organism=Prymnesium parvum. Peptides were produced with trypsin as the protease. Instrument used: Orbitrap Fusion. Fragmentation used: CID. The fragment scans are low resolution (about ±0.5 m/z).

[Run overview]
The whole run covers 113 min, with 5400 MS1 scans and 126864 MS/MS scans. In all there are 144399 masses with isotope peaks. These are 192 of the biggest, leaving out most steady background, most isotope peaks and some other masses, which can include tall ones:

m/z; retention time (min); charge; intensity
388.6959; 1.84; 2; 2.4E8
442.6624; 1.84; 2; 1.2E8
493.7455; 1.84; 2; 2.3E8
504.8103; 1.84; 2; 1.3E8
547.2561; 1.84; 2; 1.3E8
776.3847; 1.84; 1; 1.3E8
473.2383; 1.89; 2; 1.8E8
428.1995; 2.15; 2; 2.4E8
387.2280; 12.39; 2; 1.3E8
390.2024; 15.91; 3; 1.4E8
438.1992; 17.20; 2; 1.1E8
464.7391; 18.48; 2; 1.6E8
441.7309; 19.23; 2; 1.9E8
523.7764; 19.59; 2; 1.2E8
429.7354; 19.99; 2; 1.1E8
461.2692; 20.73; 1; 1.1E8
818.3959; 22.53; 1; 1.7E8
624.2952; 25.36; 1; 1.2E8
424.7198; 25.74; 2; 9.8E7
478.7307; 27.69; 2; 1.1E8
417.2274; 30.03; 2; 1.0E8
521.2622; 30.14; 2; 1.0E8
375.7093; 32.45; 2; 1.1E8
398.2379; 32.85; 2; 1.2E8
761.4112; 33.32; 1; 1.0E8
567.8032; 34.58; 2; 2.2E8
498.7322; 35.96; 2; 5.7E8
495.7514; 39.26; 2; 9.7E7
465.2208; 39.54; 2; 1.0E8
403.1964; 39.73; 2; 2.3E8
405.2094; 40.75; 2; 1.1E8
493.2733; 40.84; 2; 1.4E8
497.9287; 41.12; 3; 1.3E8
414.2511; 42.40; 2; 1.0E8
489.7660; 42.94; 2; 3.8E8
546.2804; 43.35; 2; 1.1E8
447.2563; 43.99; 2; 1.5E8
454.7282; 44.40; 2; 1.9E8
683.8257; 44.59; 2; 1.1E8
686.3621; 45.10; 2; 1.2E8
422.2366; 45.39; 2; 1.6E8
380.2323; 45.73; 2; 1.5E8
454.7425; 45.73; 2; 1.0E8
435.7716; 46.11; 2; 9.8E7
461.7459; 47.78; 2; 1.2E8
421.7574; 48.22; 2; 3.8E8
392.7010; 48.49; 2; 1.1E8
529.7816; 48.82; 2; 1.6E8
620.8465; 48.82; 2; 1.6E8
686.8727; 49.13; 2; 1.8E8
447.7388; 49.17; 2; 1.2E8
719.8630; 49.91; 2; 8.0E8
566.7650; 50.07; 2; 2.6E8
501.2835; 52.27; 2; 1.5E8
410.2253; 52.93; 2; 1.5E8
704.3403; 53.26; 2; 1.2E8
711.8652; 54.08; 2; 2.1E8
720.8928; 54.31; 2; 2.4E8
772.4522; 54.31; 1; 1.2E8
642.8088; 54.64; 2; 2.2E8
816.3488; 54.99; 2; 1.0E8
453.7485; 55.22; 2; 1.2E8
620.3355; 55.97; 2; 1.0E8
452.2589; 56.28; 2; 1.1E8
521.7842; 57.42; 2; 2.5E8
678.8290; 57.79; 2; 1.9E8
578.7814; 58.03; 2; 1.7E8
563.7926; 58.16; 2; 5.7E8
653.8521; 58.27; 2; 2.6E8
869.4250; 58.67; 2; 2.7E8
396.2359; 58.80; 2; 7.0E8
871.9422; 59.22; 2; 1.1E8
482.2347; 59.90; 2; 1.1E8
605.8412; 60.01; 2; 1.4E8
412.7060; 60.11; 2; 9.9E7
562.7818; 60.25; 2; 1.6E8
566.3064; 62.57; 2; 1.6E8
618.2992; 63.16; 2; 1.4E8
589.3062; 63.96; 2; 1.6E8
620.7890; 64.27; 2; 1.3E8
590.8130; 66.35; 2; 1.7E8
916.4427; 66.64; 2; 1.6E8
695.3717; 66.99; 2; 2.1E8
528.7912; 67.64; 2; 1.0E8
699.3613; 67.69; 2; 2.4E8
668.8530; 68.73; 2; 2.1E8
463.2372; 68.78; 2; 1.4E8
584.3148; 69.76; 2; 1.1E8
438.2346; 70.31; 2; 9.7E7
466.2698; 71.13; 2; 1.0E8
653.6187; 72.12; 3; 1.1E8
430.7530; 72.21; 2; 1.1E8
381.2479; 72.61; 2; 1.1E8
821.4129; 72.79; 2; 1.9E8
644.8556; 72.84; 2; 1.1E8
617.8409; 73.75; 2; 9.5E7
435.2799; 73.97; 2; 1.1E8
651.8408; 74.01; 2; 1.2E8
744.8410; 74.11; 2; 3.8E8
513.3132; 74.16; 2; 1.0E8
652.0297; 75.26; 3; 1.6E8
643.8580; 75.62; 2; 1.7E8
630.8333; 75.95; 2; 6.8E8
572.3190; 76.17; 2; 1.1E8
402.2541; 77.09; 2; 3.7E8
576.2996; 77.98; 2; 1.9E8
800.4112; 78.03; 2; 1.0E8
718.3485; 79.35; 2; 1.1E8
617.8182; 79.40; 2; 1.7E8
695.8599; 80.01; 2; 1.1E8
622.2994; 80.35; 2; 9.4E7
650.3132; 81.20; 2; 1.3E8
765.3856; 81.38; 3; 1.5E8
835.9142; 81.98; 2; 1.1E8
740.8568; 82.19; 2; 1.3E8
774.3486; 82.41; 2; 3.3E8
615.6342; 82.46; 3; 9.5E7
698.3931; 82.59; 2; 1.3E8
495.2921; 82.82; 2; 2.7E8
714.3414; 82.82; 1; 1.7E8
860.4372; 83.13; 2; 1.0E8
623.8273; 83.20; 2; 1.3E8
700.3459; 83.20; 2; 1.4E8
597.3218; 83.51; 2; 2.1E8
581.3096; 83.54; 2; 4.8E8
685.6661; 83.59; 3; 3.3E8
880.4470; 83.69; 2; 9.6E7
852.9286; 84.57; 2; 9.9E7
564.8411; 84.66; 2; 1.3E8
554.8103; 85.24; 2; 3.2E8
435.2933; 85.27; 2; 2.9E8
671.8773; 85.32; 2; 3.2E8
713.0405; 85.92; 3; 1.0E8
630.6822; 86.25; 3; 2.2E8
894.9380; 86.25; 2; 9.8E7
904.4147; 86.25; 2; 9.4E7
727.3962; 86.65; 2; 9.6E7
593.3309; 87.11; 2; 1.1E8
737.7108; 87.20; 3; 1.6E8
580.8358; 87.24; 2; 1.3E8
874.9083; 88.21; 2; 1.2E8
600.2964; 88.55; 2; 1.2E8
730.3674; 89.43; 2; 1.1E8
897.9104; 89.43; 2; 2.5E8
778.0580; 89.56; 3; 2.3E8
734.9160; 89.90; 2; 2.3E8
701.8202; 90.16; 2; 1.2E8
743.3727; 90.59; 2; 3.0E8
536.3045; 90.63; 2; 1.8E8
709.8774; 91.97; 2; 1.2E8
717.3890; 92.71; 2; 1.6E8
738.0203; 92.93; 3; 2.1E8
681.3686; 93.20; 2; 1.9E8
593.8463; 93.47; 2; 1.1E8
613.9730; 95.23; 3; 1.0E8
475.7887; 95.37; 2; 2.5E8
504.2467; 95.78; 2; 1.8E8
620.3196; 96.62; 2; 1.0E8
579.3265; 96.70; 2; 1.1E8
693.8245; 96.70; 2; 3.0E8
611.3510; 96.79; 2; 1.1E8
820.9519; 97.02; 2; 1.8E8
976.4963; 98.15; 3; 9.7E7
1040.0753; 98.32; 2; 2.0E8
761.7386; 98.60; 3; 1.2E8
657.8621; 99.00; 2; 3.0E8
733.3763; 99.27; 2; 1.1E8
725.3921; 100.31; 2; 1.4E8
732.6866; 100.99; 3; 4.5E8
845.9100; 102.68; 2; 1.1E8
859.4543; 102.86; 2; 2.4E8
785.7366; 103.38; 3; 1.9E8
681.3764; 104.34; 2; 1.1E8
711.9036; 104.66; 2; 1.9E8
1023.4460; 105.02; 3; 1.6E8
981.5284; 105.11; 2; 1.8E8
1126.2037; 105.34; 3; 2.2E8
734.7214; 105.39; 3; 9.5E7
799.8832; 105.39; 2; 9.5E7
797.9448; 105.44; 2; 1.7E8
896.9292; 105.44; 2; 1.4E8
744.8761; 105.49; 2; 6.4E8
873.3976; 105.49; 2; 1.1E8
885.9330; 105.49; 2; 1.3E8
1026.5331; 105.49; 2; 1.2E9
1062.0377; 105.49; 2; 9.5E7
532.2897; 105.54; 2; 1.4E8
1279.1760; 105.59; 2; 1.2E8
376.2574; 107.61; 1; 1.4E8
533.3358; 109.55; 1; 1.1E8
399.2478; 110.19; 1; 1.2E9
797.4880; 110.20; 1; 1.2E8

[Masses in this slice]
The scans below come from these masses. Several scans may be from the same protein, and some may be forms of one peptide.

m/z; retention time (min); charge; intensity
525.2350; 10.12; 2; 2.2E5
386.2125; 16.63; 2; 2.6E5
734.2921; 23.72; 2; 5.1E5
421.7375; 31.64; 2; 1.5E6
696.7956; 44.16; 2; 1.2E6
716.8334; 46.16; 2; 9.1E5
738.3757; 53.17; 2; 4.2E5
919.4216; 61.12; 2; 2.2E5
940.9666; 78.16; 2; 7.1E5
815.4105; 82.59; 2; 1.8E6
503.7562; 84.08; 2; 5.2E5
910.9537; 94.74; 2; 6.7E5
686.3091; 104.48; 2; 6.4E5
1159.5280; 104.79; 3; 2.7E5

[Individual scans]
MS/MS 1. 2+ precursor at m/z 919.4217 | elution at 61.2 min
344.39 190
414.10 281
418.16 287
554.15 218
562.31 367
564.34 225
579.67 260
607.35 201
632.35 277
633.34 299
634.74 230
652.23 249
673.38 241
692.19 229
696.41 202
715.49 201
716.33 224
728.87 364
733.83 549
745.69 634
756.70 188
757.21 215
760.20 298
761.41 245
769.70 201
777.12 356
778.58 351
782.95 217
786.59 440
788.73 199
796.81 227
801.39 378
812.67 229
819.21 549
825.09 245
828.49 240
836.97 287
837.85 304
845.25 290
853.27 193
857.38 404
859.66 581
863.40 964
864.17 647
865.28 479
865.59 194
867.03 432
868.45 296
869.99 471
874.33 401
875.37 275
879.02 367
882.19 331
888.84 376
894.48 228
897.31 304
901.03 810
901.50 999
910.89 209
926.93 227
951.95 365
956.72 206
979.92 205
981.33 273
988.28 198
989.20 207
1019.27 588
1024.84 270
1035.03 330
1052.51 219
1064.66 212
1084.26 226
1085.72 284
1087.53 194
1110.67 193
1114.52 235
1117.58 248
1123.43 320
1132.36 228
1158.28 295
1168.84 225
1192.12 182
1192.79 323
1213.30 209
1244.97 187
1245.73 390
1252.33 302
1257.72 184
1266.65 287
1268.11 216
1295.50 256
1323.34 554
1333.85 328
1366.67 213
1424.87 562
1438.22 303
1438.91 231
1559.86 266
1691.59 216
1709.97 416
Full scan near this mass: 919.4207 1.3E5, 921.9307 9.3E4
Assignment: KAEADAEAAAEEASFAEK
Match probability: 99%
Next best: n/a
Protein: Coiled-coil domain-containing protein 124 (AB1Y20_001190, A0AB34KAW8)
Peak identities: 652.23 -> y6; 981.33 -> y9; 1052.51 -> y10; 1123.43 -> y11; 562.31 -> y11^2; 1438.91 -> y14; 1709.97 -> y17; 715.49 -> b7; 786.59 -> b8; 857.38 -> b9; 1257.72 -> b13; 564.34 -> y5-NH3

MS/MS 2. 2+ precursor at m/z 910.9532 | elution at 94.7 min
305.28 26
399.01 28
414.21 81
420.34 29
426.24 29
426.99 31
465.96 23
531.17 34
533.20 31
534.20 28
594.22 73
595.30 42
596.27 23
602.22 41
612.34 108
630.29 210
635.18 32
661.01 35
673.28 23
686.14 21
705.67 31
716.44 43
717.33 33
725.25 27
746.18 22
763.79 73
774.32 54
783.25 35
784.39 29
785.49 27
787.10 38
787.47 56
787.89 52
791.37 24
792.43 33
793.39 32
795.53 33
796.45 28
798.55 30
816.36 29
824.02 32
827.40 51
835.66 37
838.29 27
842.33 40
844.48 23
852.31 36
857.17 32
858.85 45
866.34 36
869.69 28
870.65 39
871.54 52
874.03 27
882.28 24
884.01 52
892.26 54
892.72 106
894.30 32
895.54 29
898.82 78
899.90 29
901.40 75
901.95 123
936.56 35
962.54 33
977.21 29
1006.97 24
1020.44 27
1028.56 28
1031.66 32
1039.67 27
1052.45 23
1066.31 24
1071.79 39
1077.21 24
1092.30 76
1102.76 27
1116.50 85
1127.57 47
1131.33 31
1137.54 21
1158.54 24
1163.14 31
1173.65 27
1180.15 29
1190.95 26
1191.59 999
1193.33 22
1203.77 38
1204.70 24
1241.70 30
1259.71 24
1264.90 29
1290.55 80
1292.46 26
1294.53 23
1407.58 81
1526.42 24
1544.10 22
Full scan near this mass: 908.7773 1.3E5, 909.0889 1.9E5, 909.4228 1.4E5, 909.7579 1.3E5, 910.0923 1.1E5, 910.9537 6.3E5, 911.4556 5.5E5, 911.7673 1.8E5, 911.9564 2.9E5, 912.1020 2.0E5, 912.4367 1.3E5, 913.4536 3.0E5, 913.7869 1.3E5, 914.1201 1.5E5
Assignment: SSVQEVPTGDFM(ox)LPLGK
Match probability: 90%
Next best: n/a
Protein: 3-methyl-2-oxobutanoate dehydrogenase (2-methylpropanoyl-transferring) (AB1Y20_023731, A0AB34JGP8)
Peak identities: 414.21 -> y4; 1191.59 -> y11; 1290.55 -> y12; 531.17 -> b5; 630.29 -> b6; 1294.53 -> b12; 1407.58 -> b13; 612.34 -> b6-H2O; 602.22 -> a6; 901.95 -> prec-H2O^2

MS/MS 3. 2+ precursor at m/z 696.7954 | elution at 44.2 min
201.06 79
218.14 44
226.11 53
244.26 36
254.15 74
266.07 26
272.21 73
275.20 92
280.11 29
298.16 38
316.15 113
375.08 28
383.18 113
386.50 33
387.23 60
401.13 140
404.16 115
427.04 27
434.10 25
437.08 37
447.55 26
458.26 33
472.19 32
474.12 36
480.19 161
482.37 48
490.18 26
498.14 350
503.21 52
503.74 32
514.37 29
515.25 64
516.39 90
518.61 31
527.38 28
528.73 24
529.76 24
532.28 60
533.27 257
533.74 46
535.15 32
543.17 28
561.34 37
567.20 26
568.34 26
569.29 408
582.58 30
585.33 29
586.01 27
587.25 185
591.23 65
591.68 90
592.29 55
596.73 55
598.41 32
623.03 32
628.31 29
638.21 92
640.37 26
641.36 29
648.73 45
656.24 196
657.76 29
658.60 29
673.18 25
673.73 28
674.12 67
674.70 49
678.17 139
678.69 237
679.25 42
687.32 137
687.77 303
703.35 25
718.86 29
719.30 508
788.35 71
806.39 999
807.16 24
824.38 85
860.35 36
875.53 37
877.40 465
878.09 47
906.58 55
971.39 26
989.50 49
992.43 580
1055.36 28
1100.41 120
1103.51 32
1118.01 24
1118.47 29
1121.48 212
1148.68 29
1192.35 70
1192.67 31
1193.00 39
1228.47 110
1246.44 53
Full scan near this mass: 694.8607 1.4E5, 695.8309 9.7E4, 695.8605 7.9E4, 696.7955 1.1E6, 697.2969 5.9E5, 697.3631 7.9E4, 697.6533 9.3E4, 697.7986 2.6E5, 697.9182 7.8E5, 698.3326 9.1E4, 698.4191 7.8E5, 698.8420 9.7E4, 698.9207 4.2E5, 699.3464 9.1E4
Assignment: Q(deam)AAEDASWEEGAK
Match probability: 99%
Next best: n/a
Protein: Coiled-coil domain-containing protein 124 (AB1Y20_001190, A0AB34KAW8)
Peak identities: 218.14 -> y2; 275.20 -> y3; 404.16 -> y4; 533.27 -> y5; 719.30 -> y6; 806.39 -> y7; 877.40 -> y8; 992.43 -> y9; 1121.48 -> y10; 201.06 -> b2; 272.21 -> b3; 401.13 -> b4; 587.25 -> b6; 989.50 -> b9; 1118.47 -> b10; 1246.44 -> b12; 387.23 -> y4-NH3; 515.25 -> y5-H2O; 788.35 -> y7-H2O; 1103.51 -> y10-H2O; 254.15 -> b3-H2O; 383.18 -> b4-H2O; 498.14 -> b5-H2O; 569.29 -> b6-H2O; 656.24 -> b7-H2O; 971.39 -> b9-H2O; 1100.41 -> b10-H2O; 1228.47 -> b12-H2O; 687.77 -> prec-H2O^2

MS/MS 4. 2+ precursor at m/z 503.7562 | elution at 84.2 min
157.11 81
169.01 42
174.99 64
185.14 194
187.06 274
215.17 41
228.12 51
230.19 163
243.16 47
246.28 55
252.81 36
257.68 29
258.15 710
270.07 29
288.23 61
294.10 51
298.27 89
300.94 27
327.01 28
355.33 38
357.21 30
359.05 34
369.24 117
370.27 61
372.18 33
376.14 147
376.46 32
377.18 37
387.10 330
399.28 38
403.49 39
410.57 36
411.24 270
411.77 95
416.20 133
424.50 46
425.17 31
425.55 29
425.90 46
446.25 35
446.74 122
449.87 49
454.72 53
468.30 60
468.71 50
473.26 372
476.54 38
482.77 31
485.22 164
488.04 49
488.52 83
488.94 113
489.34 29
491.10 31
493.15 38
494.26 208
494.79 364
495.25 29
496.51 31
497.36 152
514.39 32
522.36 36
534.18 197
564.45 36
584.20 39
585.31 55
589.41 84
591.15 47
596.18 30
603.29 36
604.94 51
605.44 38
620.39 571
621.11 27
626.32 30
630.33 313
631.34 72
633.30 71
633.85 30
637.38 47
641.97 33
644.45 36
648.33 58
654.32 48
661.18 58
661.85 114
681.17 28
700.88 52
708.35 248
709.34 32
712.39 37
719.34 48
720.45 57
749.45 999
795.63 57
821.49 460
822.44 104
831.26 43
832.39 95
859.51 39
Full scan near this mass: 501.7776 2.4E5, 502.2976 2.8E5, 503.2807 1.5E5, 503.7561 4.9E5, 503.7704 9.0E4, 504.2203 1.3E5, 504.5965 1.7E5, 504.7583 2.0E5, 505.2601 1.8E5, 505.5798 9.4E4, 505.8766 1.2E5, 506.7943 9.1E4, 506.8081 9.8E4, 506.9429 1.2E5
Assignment: AWEFGGALR
Match probability: 99%
Next best: n/a
Protein: Apple domain-containing protein (AB1Y20_016331, A0AB34ICG1)
Peak identities: 288.23 -> y2; 416.20 -> y4; 473.26 -> y5; 620.39 -> y6; 749.45 -> y7; 258.15 -> b2; 387.10 -> b3; 534.18 -> b4; 591.15 -> b5; 648.33 -> b6; 719.34 -> b7; 832.39 -> b8; 157.11 -> y1-H2O; 603.29 -> y6-NH3; 369.24 -> b3-H2O; 630.33 -> b6-H2O; 230.19 -> a2; 494.79 -> prec-H2O^2; 631.34 -> b6-H2O isotope

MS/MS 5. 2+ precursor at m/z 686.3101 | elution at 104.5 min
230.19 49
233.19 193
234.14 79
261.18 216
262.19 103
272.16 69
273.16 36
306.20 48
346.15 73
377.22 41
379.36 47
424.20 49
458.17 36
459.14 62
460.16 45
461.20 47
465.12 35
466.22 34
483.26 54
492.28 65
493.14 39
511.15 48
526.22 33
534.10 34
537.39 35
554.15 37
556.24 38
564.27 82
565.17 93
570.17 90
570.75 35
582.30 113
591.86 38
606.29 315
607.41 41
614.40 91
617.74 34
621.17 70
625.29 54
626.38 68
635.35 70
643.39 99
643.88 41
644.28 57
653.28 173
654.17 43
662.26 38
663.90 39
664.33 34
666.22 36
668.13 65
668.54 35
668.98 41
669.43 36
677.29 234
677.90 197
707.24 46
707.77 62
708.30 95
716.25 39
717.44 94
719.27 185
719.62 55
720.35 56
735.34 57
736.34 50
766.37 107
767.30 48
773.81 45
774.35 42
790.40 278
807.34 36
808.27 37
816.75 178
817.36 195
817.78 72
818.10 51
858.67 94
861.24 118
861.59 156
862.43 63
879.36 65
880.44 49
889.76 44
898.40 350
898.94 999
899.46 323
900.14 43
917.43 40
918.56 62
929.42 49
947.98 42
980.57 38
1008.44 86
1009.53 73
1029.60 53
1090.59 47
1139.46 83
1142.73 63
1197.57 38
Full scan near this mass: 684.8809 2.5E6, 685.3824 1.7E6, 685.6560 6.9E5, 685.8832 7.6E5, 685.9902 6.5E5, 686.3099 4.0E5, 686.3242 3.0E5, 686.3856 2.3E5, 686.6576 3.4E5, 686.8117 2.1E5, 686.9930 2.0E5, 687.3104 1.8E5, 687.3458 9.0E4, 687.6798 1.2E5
Assignment: MTMFAAINDAMR
Match probability: 99%
Next best: n/a
Protein: 3-methyl-2-oxobutanoate dehydrogenase (2-methylpropanoyl-transferring) (AB1Y20_023731, A0AB34JGP8)
Peak identities: 306.20 -> y2; 377.22 -> y3; 492.28 -> y4; 606.29 -> y5; 719.27 -> y6; 790.40 -> y7; 861.59 -> y8; 1008.44 -> y9; 1139.46 -> y10; 570.17 -> y10^2; 233.19 -> b2; 511.15 -> b4; 582.30 -> b5; 653.28 -> b6; 766.37 -> b7; 880.44 -> b8; 1197.57 -> b11; 346.15 -> b3-H2O; 564.27 -> b5-H2O; 635.35 -> b6-H2O; 483.26 -> a4; 625.29 -> a6; 677.29 -> prec-H2O^2; 607.41 -> y5 isotope; 654.17 -> b6 isotope; 767.30 -> b7 isotope

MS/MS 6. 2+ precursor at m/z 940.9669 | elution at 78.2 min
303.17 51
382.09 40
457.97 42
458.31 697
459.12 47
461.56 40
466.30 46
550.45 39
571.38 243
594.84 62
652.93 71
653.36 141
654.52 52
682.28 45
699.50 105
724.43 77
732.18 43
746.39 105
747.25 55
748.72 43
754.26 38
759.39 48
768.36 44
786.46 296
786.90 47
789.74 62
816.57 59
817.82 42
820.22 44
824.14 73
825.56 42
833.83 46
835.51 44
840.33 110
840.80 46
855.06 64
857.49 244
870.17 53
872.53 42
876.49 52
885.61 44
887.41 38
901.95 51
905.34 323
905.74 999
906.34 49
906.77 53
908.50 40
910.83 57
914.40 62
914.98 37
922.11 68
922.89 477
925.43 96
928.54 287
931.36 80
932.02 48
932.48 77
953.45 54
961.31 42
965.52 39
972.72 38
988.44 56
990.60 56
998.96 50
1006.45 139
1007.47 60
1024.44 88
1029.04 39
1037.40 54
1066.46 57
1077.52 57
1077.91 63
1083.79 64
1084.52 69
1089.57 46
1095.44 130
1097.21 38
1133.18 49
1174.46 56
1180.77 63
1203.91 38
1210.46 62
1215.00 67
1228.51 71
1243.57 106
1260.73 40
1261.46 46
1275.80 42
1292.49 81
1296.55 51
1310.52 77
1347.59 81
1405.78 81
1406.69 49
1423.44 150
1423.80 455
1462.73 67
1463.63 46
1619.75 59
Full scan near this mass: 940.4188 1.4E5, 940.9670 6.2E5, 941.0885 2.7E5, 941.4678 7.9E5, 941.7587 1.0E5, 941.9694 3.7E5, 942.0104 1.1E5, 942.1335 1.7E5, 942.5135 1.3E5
Assignment: TAASSGYDSLAASQLPVSR
Match probability: 99%
Next best: n/a
Protein: Apple domain-containing protein (AB1Y20_016331, A0AB34ICG1)
Peak identities: 458.31 -> y4; 571.38 -> y5; 699.50 -> y6; 786.46 -> y7; 857.49 -> y8; 928.54 -> y9; 1243.57 -> y12; 840.33 -> b9; 953.45 -> b10; 1024.44 -> b11; 1095.44 -> b12; 1310.52 -> b14; 1423.80 -> b15; 1619.75 -> b17; 1006.45 -> b11-H2O; 1077.52 -> b12-H2O; 1292.49 -> b14-H2O; 1405.78 -> b15-H2O; 303.17 -> a4; 925.43 -> a10; 932.02 -> prec-H2O^2; 459.12 -> y4 isotope; 1007.47 -> b11-H2O isotope

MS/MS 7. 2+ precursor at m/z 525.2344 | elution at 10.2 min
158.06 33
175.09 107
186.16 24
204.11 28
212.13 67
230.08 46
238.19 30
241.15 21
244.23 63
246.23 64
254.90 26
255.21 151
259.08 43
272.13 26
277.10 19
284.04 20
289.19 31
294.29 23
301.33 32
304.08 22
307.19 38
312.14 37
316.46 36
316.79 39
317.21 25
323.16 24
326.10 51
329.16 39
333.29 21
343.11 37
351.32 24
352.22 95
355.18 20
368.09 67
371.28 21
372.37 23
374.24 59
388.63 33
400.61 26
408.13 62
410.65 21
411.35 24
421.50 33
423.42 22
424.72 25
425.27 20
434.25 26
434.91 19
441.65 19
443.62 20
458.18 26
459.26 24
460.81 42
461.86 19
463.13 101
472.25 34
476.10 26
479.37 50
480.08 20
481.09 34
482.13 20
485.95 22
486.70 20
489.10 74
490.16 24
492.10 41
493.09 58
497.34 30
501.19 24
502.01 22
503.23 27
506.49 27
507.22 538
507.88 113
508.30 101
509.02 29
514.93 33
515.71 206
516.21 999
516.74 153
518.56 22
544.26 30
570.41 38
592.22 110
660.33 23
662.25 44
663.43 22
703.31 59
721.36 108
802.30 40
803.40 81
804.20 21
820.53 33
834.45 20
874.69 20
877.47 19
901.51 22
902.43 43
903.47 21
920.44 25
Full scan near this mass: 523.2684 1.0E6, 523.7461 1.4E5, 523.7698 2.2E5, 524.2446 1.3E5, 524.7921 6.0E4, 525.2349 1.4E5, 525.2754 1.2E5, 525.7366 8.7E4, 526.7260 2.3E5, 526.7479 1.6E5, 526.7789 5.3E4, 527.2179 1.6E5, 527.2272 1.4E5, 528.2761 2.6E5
Assignment: QTVEEC(cam)QR
Match probability: 85%
Next best: n/a
Protein: Apple domain-containing protein (AB1Y20_016331, A0AB34ICG1)
Peak identities: 175.09 -> y1; 463.13 -> y3; 592.22 -> y4; 721.36 -> y5; 230.08 -> b2; 329.16 -> b3; 458.18 -> b4; 158.06 -> y1-NH3; 352.22 -> y5-H2O^2; 802.30 -> y6-H2O; 803.40 -> y6-NH3; 212.13 -> b2-H2O; 312.14 -> b3-NH3; 516.21 -> prec-H2O^2; 804.20 -> y6-NH3 isotope

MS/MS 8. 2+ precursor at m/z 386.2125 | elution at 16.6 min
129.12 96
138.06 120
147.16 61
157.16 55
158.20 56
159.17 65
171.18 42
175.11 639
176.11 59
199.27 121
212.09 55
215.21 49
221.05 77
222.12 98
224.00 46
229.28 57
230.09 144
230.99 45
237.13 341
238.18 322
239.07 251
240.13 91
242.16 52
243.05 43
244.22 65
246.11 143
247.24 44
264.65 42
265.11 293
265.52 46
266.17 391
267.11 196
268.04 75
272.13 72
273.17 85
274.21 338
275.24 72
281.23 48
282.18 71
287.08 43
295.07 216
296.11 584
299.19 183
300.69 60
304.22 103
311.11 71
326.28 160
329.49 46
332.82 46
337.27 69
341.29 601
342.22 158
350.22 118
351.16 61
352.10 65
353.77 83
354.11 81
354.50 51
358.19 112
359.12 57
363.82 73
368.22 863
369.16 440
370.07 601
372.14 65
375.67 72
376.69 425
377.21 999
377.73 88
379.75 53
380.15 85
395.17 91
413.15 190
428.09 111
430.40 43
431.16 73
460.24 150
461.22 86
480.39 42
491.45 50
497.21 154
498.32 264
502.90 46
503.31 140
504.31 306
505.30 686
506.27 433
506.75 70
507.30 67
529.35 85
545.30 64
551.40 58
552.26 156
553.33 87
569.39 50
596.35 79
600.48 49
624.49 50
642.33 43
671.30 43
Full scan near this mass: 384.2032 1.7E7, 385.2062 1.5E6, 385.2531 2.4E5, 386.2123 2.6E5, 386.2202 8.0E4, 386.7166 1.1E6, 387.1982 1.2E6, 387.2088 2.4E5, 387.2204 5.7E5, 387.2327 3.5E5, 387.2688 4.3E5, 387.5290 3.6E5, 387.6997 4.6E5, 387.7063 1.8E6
Assignment: no reliable match

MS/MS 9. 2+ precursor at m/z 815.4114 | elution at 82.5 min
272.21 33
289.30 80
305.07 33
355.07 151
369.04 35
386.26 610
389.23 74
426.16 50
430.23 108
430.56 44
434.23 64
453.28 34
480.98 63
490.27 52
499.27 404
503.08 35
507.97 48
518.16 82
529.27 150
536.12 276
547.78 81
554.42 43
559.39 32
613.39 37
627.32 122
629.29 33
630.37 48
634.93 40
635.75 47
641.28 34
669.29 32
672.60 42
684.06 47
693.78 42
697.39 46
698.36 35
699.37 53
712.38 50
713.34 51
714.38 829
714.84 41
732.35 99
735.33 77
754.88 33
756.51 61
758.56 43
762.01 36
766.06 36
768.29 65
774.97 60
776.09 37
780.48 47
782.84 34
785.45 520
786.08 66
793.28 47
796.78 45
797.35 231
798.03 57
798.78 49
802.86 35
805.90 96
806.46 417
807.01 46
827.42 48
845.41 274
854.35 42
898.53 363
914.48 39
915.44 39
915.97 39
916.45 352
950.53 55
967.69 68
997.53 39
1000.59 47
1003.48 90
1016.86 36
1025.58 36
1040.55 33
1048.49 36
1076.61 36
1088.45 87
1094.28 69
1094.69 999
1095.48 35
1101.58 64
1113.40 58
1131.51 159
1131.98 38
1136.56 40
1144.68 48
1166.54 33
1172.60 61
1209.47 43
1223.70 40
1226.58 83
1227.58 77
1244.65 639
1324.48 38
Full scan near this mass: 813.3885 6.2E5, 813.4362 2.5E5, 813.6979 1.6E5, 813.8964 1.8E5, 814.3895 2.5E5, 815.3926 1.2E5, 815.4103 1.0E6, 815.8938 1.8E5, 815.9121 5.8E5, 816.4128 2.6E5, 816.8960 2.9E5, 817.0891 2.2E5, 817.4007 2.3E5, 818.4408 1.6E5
Assignment: GFSDEPVLASQLPNR
Match probability: 99%
Next best: n/a
Protein: Uncharacterized protein (AB1Y20_005469, A0AB34J5W5)
Peak identities: 289.30 -> y2; 386.26 -> y3; 499.27 -> y4; 627.32 -> y5; 714.38 -> y6; 785.45 -> y7; 898.53 -> y8; 997.53 -> y9; 1094.69 -> y10; 547.78 -> y10^2; 1223.70 -> y11; 536.12 -> b5; 732.35 -> b7; 845.41 -> b8; 916.45 -> b9; 1003.48 -> b10; 1131.51 -> b11; 1244.65 -> b12; 697.39 -> y6-NH3; 1076.61 -> y10-H2O; 389.23 -> b4-H2O; 518.16 -> b5-H2O; 827.42 -> b8-H2O; 1226.58 -> b12-H2O; 806.46 -> prec-H2O^2

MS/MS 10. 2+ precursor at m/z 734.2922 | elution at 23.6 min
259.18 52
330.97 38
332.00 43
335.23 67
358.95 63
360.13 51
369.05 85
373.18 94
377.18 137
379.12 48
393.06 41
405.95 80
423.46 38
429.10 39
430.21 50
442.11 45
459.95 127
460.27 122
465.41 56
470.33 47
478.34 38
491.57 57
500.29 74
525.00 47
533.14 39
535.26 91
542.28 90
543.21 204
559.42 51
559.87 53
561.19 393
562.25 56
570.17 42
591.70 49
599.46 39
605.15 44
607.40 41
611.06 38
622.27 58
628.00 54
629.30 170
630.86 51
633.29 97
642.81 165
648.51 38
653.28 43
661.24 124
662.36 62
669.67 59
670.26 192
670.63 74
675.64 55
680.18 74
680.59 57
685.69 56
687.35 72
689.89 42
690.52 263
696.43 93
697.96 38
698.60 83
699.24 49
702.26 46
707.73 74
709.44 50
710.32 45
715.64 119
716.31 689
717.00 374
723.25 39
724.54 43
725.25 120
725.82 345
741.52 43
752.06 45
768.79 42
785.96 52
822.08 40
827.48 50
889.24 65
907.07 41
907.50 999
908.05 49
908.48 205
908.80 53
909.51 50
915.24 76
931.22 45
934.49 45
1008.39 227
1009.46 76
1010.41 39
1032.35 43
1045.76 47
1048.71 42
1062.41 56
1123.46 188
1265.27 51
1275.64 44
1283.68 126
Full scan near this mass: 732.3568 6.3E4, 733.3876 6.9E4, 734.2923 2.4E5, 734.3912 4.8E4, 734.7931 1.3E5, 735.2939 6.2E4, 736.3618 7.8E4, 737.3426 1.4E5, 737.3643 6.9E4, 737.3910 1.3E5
Assignment: SPC(cam)DTPTSSEAC(cam)R
Match probability: 99%
Next best: n/a
Protein: Apple domain-containing protein (AB1Y20_016331, A0AB34ICG1)
Peak identities: 335.23 -> y2; 535.26 -> y4; 622.27 -> y5; 709.44 -> y6; 907.50 -> y8; 1008.39 -> y9; 1123.46 -> y10; 1283.68 -> y11; 459.95 -> b4; 561.19 -> b5; 1062.41 -> b10; 633.29 -> y11-H2O^2; 442.11 -> b4-H2O; 543.21 -> b5-H2O; 533.14 -> a5; 405.95 -> y7^2 or y3; 725.25 -> prec-H2O^2; 1009.46 -> y9 isotope

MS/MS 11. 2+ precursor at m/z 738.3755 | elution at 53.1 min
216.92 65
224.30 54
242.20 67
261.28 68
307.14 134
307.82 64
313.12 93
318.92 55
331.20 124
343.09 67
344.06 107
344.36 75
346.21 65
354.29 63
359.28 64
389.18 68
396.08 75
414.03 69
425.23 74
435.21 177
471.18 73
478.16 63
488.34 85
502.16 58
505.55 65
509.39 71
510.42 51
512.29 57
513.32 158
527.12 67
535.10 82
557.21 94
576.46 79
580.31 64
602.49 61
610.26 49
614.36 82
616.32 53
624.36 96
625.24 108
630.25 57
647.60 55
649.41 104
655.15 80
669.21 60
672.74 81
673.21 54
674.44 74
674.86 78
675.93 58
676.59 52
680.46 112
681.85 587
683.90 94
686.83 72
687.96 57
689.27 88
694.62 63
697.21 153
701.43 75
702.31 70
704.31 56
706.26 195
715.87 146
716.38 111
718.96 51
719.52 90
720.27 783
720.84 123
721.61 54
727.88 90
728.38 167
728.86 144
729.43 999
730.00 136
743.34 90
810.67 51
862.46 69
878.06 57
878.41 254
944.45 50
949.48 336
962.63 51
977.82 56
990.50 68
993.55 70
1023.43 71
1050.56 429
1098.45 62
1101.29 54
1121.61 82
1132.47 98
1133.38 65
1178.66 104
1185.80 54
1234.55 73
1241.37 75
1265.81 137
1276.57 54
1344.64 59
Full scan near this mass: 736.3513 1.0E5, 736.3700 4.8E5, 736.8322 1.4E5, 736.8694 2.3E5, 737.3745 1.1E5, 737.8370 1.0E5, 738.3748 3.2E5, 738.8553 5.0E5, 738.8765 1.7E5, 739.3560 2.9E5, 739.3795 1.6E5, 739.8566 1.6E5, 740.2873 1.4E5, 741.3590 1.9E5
Assignment: LPSGATATQTLGAC(cam)K
Match probability: 99%
Next best: n/a
Protein: Apple domain-containing protein (AB1Y20_016331, A0AB34ICG1)
Peak identities: 307.14 -> y2; 435.21 -> y4; 649.41 -> y6; 389.18 -> y7^2; 878.41 -> y8; 949.48 -> y9; 1050.56 -> y10; 1121.61 -> y11; 1178.66 -> y12; 681.85 -> y14^2; 624.36 -> y13-H2O^2; 1344.64 -> y14-H2O; 509.39 -> b6-H2O; 580.31 -> b7-H2O; 729.43 -> prec-H2O^2

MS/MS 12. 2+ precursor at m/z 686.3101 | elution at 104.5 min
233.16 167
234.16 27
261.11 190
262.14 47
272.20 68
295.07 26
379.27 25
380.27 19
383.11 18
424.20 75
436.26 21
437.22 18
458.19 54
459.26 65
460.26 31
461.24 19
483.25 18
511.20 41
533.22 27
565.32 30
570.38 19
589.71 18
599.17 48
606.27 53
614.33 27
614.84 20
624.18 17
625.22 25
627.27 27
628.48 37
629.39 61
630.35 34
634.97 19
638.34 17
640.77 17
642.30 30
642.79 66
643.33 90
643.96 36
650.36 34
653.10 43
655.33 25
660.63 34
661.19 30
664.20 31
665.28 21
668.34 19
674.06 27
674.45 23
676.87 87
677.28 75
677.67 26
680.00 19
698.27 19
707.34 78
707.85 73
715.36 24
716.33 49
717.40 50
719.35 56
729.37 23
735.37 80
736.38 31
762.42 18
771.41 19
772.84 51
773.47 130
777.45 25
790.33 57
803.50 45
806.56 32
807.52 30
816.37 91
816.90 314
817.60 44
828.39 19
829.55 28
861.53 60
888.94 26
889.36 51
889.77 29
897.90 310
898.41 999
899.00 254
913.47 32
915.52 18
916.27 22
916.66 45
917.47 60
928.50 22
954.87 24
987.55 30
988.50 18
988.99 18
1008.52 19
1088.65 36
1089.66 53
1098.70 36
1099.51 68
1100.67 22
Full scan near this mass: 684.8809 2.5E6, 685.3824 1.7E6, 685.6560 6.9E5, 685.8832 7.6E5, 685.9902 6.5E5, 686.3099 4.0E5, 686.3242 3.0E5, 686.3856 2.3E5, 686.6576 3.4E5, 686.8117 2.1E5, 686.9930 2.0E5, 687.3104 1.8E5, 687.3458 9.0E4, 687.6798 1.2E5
The same precursor as scan 5 and at about the same time. Recurring here: that scan's b2, b4, y5, y6, y7 and y8.
Assignment: MTMFAAINDAMR
Match probability: 90%
Next best: n/a
Protein: 3-methyl-2-oxobutanoate dehydrogenase (2-methylpropanoyl-transferring) (AB1Y20_023731, A0AB34JGP8)
Peak identities: 606.27 -> y5; 719.35 -> y6; 790.33 -> y7; 861.53 -> y8; 233.16 -> b2; 511.20 -> b4; 773.47 -> y7-NH3

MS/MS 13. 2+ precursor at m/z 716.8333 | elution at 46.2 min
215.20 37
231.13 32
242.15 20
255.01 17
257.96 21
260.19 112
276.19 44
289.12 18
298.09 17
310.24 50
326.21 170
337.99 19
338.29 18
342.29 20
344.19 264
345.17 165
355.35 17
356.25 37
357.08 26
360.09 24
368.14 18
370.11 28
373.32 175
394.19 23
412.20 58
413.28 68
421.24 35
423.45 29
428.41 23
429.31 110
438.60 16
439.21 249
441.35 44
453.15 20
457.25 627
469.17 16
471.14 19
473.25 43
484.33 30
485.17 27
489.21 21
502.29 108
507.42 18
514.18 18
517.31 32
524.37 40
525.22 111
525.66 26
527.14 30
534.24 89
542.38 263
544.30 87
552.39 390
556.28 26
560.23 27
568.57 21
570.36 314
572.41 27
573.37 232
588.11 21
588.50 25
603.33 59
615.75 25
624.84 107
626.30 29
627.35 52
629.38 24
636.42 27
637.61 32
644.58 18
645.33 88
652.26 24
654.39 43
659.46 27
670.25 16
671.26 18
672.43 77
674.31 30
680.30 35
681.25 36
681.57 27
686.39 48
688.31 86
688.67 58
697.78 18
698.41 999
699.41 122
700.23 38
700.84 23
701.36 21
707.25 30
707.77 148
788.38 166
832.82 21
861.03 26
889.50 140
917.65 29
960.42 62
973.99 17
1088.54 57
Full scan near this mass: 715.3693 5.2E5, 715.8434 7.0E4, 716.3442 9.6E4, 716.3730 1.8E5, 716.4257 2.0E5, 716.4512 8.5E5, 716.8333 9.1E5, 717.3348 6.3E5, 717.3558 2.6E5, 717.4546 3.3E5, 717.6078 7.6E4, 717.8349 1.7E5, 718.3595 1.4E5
Assignment: AIC(cam)QATAPC(cam)DGIR
Match probability: 99%
Next best: n/a
Protein: Apple domain-containing protein (AB1Y20_016331, A0AB34ICG1)
Peak identities: 788.38 -> y7; 889.50 -> y8; 960.42 -> y9; 624.84 -> y11^2; 473.25 -> b4; 544.30 -> b5; 645.33 -> b6; 603.33 -> y5-NH3; 527.14 -> b5-NH3; 627.35 -> b6-H2O; 698.41 -> b7-H2O; 688.31 -> a7; 345.17 -> b3 or y3; 707.77 -> prec-H2O^2; 699.41 -> b7-H2O isotope

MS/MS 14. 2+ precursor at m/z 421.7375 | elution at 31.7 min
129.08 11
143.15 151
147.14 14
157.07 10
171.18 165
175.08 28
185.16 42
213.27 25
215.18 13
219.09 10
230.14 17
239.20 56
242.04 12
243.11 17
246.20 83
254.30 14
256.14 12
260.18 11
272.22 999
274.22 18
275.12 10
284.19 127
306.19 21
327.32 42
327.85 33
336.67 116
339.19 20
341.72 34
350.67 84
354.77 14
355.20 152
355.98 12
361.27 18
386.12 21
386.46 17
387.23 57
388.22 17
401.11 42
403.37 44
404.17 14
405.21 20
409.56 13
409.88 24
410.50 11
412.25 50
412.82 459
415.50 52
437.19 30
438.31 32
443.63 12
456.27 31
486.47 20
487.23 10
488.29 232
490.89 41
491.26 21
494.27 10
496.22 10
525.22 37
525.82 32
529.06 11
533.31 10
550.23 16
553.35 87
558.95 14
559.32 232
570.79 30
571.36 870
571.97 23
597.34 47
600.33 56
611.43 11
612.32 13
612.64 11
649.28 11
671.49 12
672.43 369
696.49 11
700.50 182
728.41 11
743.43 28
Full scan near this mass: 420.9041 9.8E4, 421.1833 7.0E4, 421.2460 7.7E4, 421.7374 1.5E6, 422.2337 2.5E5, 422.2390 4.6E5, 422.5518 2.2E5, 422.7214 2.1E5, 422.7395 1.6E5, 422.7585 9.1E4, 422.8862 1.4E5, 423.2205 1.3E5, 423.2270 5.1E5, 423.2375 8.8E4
Assignment: VALATDPR
Match probability: 99%
Next best: n/a
Protein: 3-methyl-2-oxobutanoate dehydrogenase (2-methylpropanoyl-transferring) (AB1Y20_023731, A0AB34JGP8)
Peak identities: 175.08 -> y1; 272.22 -> y2; 387.23 -> y3; 488.29 -> y4; 559.32 -> y5; 672.43 -> y6; 336.67 -> y6^2; 743.43 -> y7; 171.18 -> b2; 284.19 -> b3; 355.20 -> b4; 456.27 -> b5; 571.36 -> b6; 438.31 -> b5-H2O; 553.35 -> b6-H2O; 143.15 -> a2; 327.32 -> a4; 412.82 -> prec-H2O^2; 388.22 -> y3 isotope

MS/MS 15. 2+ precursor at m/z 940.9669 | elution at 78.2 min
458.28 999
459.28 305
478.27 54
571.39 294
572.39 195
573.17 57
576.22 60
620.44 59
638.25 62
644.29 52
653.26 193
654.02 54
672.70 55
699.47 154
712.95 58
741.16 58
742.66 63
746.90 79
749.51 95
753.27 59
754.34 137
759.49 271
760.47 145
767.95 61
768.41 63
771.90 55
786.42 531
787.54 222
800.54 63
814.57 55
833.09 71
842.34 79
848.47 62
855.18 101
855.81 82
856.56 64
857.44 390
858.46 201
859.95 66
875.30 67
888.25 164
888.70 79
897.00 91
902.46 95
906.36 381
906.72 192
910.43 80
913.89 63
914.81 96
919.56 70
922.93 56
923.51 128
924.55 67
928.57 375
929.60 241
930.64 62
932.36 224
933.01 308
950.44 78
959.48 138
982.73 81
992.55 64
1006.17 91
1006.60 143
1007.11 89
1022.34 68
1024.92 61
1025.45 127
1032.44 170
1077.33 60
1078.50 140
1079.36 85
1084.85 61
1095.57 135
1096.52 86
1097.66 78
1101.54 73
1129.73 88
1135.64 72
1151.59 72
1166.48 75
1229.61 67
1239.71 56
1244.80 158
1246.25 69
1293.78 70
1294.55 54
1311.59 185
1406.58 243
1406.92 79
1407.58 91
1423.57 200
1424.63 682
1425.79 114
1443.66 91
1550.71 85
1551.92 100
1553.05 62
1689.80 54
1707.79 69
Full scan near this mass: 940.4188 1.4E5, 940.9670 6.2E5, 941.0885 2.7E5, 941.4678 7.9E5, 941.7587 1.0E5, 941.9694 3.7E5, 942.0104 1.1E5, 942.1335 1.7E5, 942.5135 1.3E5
Same precursor as scan 6 and at about the same time. Shared peaks include that scan's b12, b15, y4, y5, y6, y7, y8 and y9.
Assignment: TAASSGYDSLAASQLPVSR
Match probability: 99%
Next best: n/a
Protein: Apple domain-containing protein (AB1Y20_016331, A0AB34ICG1)
Peak identities: 458.28 -> y4; 571.39 -> y5; 699.47 -> y6; 786.42 -> y7; 857.44 -> y8; 928.57 -> y9; 1550.71 -> y15; 855.18 -> y17^2; 638.25 -> b7; 753.27 -> b8; 1095.57 -> b12; 1423.57 -> b15; 768.41 -> y7-H2O; 910.43 -> y9-H2O; 620.44 -> b7-H2O; 1077.33 -> b12-H2O; 1689.80 -> b18-NH3; 1406.58 -> y13 or b15-NH3; 459.28 -> y4 isotope; 787.54 -> y7 isotope; 858.46 -> y8 isotope; 929.60 -> y9 isotope; 1096.52 -> b12 isotope

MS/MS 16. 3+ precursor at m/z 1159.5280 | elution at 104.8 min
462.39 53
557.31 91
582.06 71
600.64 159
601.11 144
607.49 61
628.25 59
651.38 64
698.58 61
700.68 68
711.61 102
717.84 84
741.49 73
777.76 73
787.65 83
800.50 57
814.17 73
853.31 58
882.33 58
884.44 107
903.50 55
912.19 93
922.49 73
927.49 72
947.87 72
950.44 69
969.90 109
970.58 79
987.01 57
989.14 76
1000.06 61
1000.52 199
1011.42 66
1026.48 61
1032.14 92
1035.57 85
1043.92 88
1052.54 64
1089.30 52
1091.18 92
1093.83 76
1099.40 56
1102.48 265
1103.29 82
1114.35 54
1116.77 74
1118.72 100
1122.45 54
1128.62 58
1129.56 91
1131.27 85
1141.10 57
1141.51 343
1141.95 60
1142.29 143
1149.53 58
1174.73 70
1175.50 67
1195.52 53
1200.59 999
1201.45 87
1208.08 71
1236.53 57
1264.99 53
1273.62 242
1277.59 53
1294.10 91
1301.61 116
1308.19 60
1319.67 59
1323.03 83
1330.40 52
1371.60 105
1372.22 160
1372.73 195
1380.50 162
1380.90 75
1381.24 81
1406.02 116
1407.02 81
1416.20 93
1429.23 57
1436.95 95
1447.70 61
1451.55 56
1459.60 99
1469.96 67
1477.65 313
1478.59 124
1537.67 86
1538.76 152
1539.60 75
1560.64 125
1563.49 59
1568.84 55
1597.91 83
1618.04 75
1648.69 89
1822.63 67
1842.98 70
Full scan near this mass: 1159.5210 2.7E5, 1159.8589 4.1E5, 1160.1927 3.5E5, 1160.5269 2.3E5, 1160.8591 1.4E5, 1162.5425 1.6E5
Assignment: DVC(cam)TVAAPC(cam)DAIGFSPTAATVATPPDDAALGEC(cam)R
Match probability: 90%
Next best: n/a
Protein: Apple domain-containing protein (AB1Y20_016331, A0AB34ICG1)
Peak identities: 1200.59 -> y11; 1301.61 -> y12; 651.38 -> y12^2; 1372.73 -> y13; 1000.52 -> y20^2; 1102.48 -> y22^2; 1380.50 -> y27^2; 1416.20 -> y28^2; 1273.62 -> b12; 1477.65 -> b14; 557.31 -> b5-H2O; 1459.60 -> b14-H2O; 1043.92 -> b21-H2O^2; 1201.45 -> y11 isotope; 1478.59 -> b14 isotope

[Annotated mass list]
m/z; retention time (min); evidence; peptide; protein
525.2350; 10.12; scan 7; QTVEEC(cam)QR; Apple domain-containing protein (A0AB34ICG1)
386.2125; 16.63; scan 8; unknown; -
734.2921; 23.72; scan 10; SPC(cam)DTPTSSEAC(cam)R; Apple domain-containing protein (A0AB34ICG1)
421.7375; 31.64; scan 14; VALATDPR; 3-methyl-2-oxobutanoate dehydrogenase (2-methylpropanoyl-transferring) (A0AB34JGP8)
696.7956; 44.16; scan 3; Q(deam)AAEDASWEEGAK; Coiled-coil domain-containing protein 124 (A0AB34KAW8)
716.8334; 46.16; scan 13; AIC(cam)QATAPC(cam)DGIR; Apple domain-containing protein (A0AB34ICG1)
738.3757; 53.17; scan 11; LPSGATATQTLGAC(cam)K; Apple domain-containing protein (A0AB34ICG1)
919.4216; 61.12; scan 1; KAEADAEAAAEEASFAEK; Coiled-coil domain-containing protein 124 (A0AB34KAW8)
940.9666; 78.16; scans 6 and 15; TAASSGYDSLAASQLPVSR; Apple domain-containing protein (A0AB34ICG1)
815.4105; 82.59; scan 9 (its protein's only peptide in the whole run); GFSDEPVLASQLPNR; Uncharacterized protein (A0AB34J5W5) (rests on one peptide)
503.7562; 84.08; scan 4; AWEFGGALR; Apple domain-containing protein (A0AB34ICG1)
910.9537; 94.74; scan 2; SSVQEVPTGDFM(ox)LPLGK; 3-methyl-2-oxobutanoate dehydrogenase (2-methylpropanoyl-transferring) (A0AB34JGP8)
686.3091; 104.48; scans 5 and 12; MTMFAAINDAMR; 3-methyl-2-oxobutanoate dehydrogenase (2-methylpropanoyl-transferring) (A0AB34JGP8)
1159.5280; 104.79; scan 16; DVC(cam)TVAAPC(cam)DAIGFSPTAATVATPPDDAALGEC(cam)R; Apple domain-containing protein (A0AB34ICG1)

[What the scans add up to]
- Scans 1 and 3: 2 peptides of Coiled-coil domain-containing protein 124 (AB1Y20_001190, A0AB34KAW8). These scans cover residues 28-40 and 60-77 of its 213 residues.
- Scans 2, 5, 12 and 14: 3 peptides of 3-methyl-2-oxobutanoate dehydrogenase (2-methylpropanoyl-transferring) (AB1Y20_023731, A0AB34JGP8). These scans cover residues 29-48 and 204-220 of its 349 residues.
- Scans 4, 6, 7, 10, 11, 13, 15 and 16: 7 peptides of Apple domain-containing protein (AB1Y20_016331, A0AB34ICG1). These scans cover residues 112-124, 269-277, 305-338, 385-399, 700-718, 904-911 and 1968-1980 of its 2262 residues.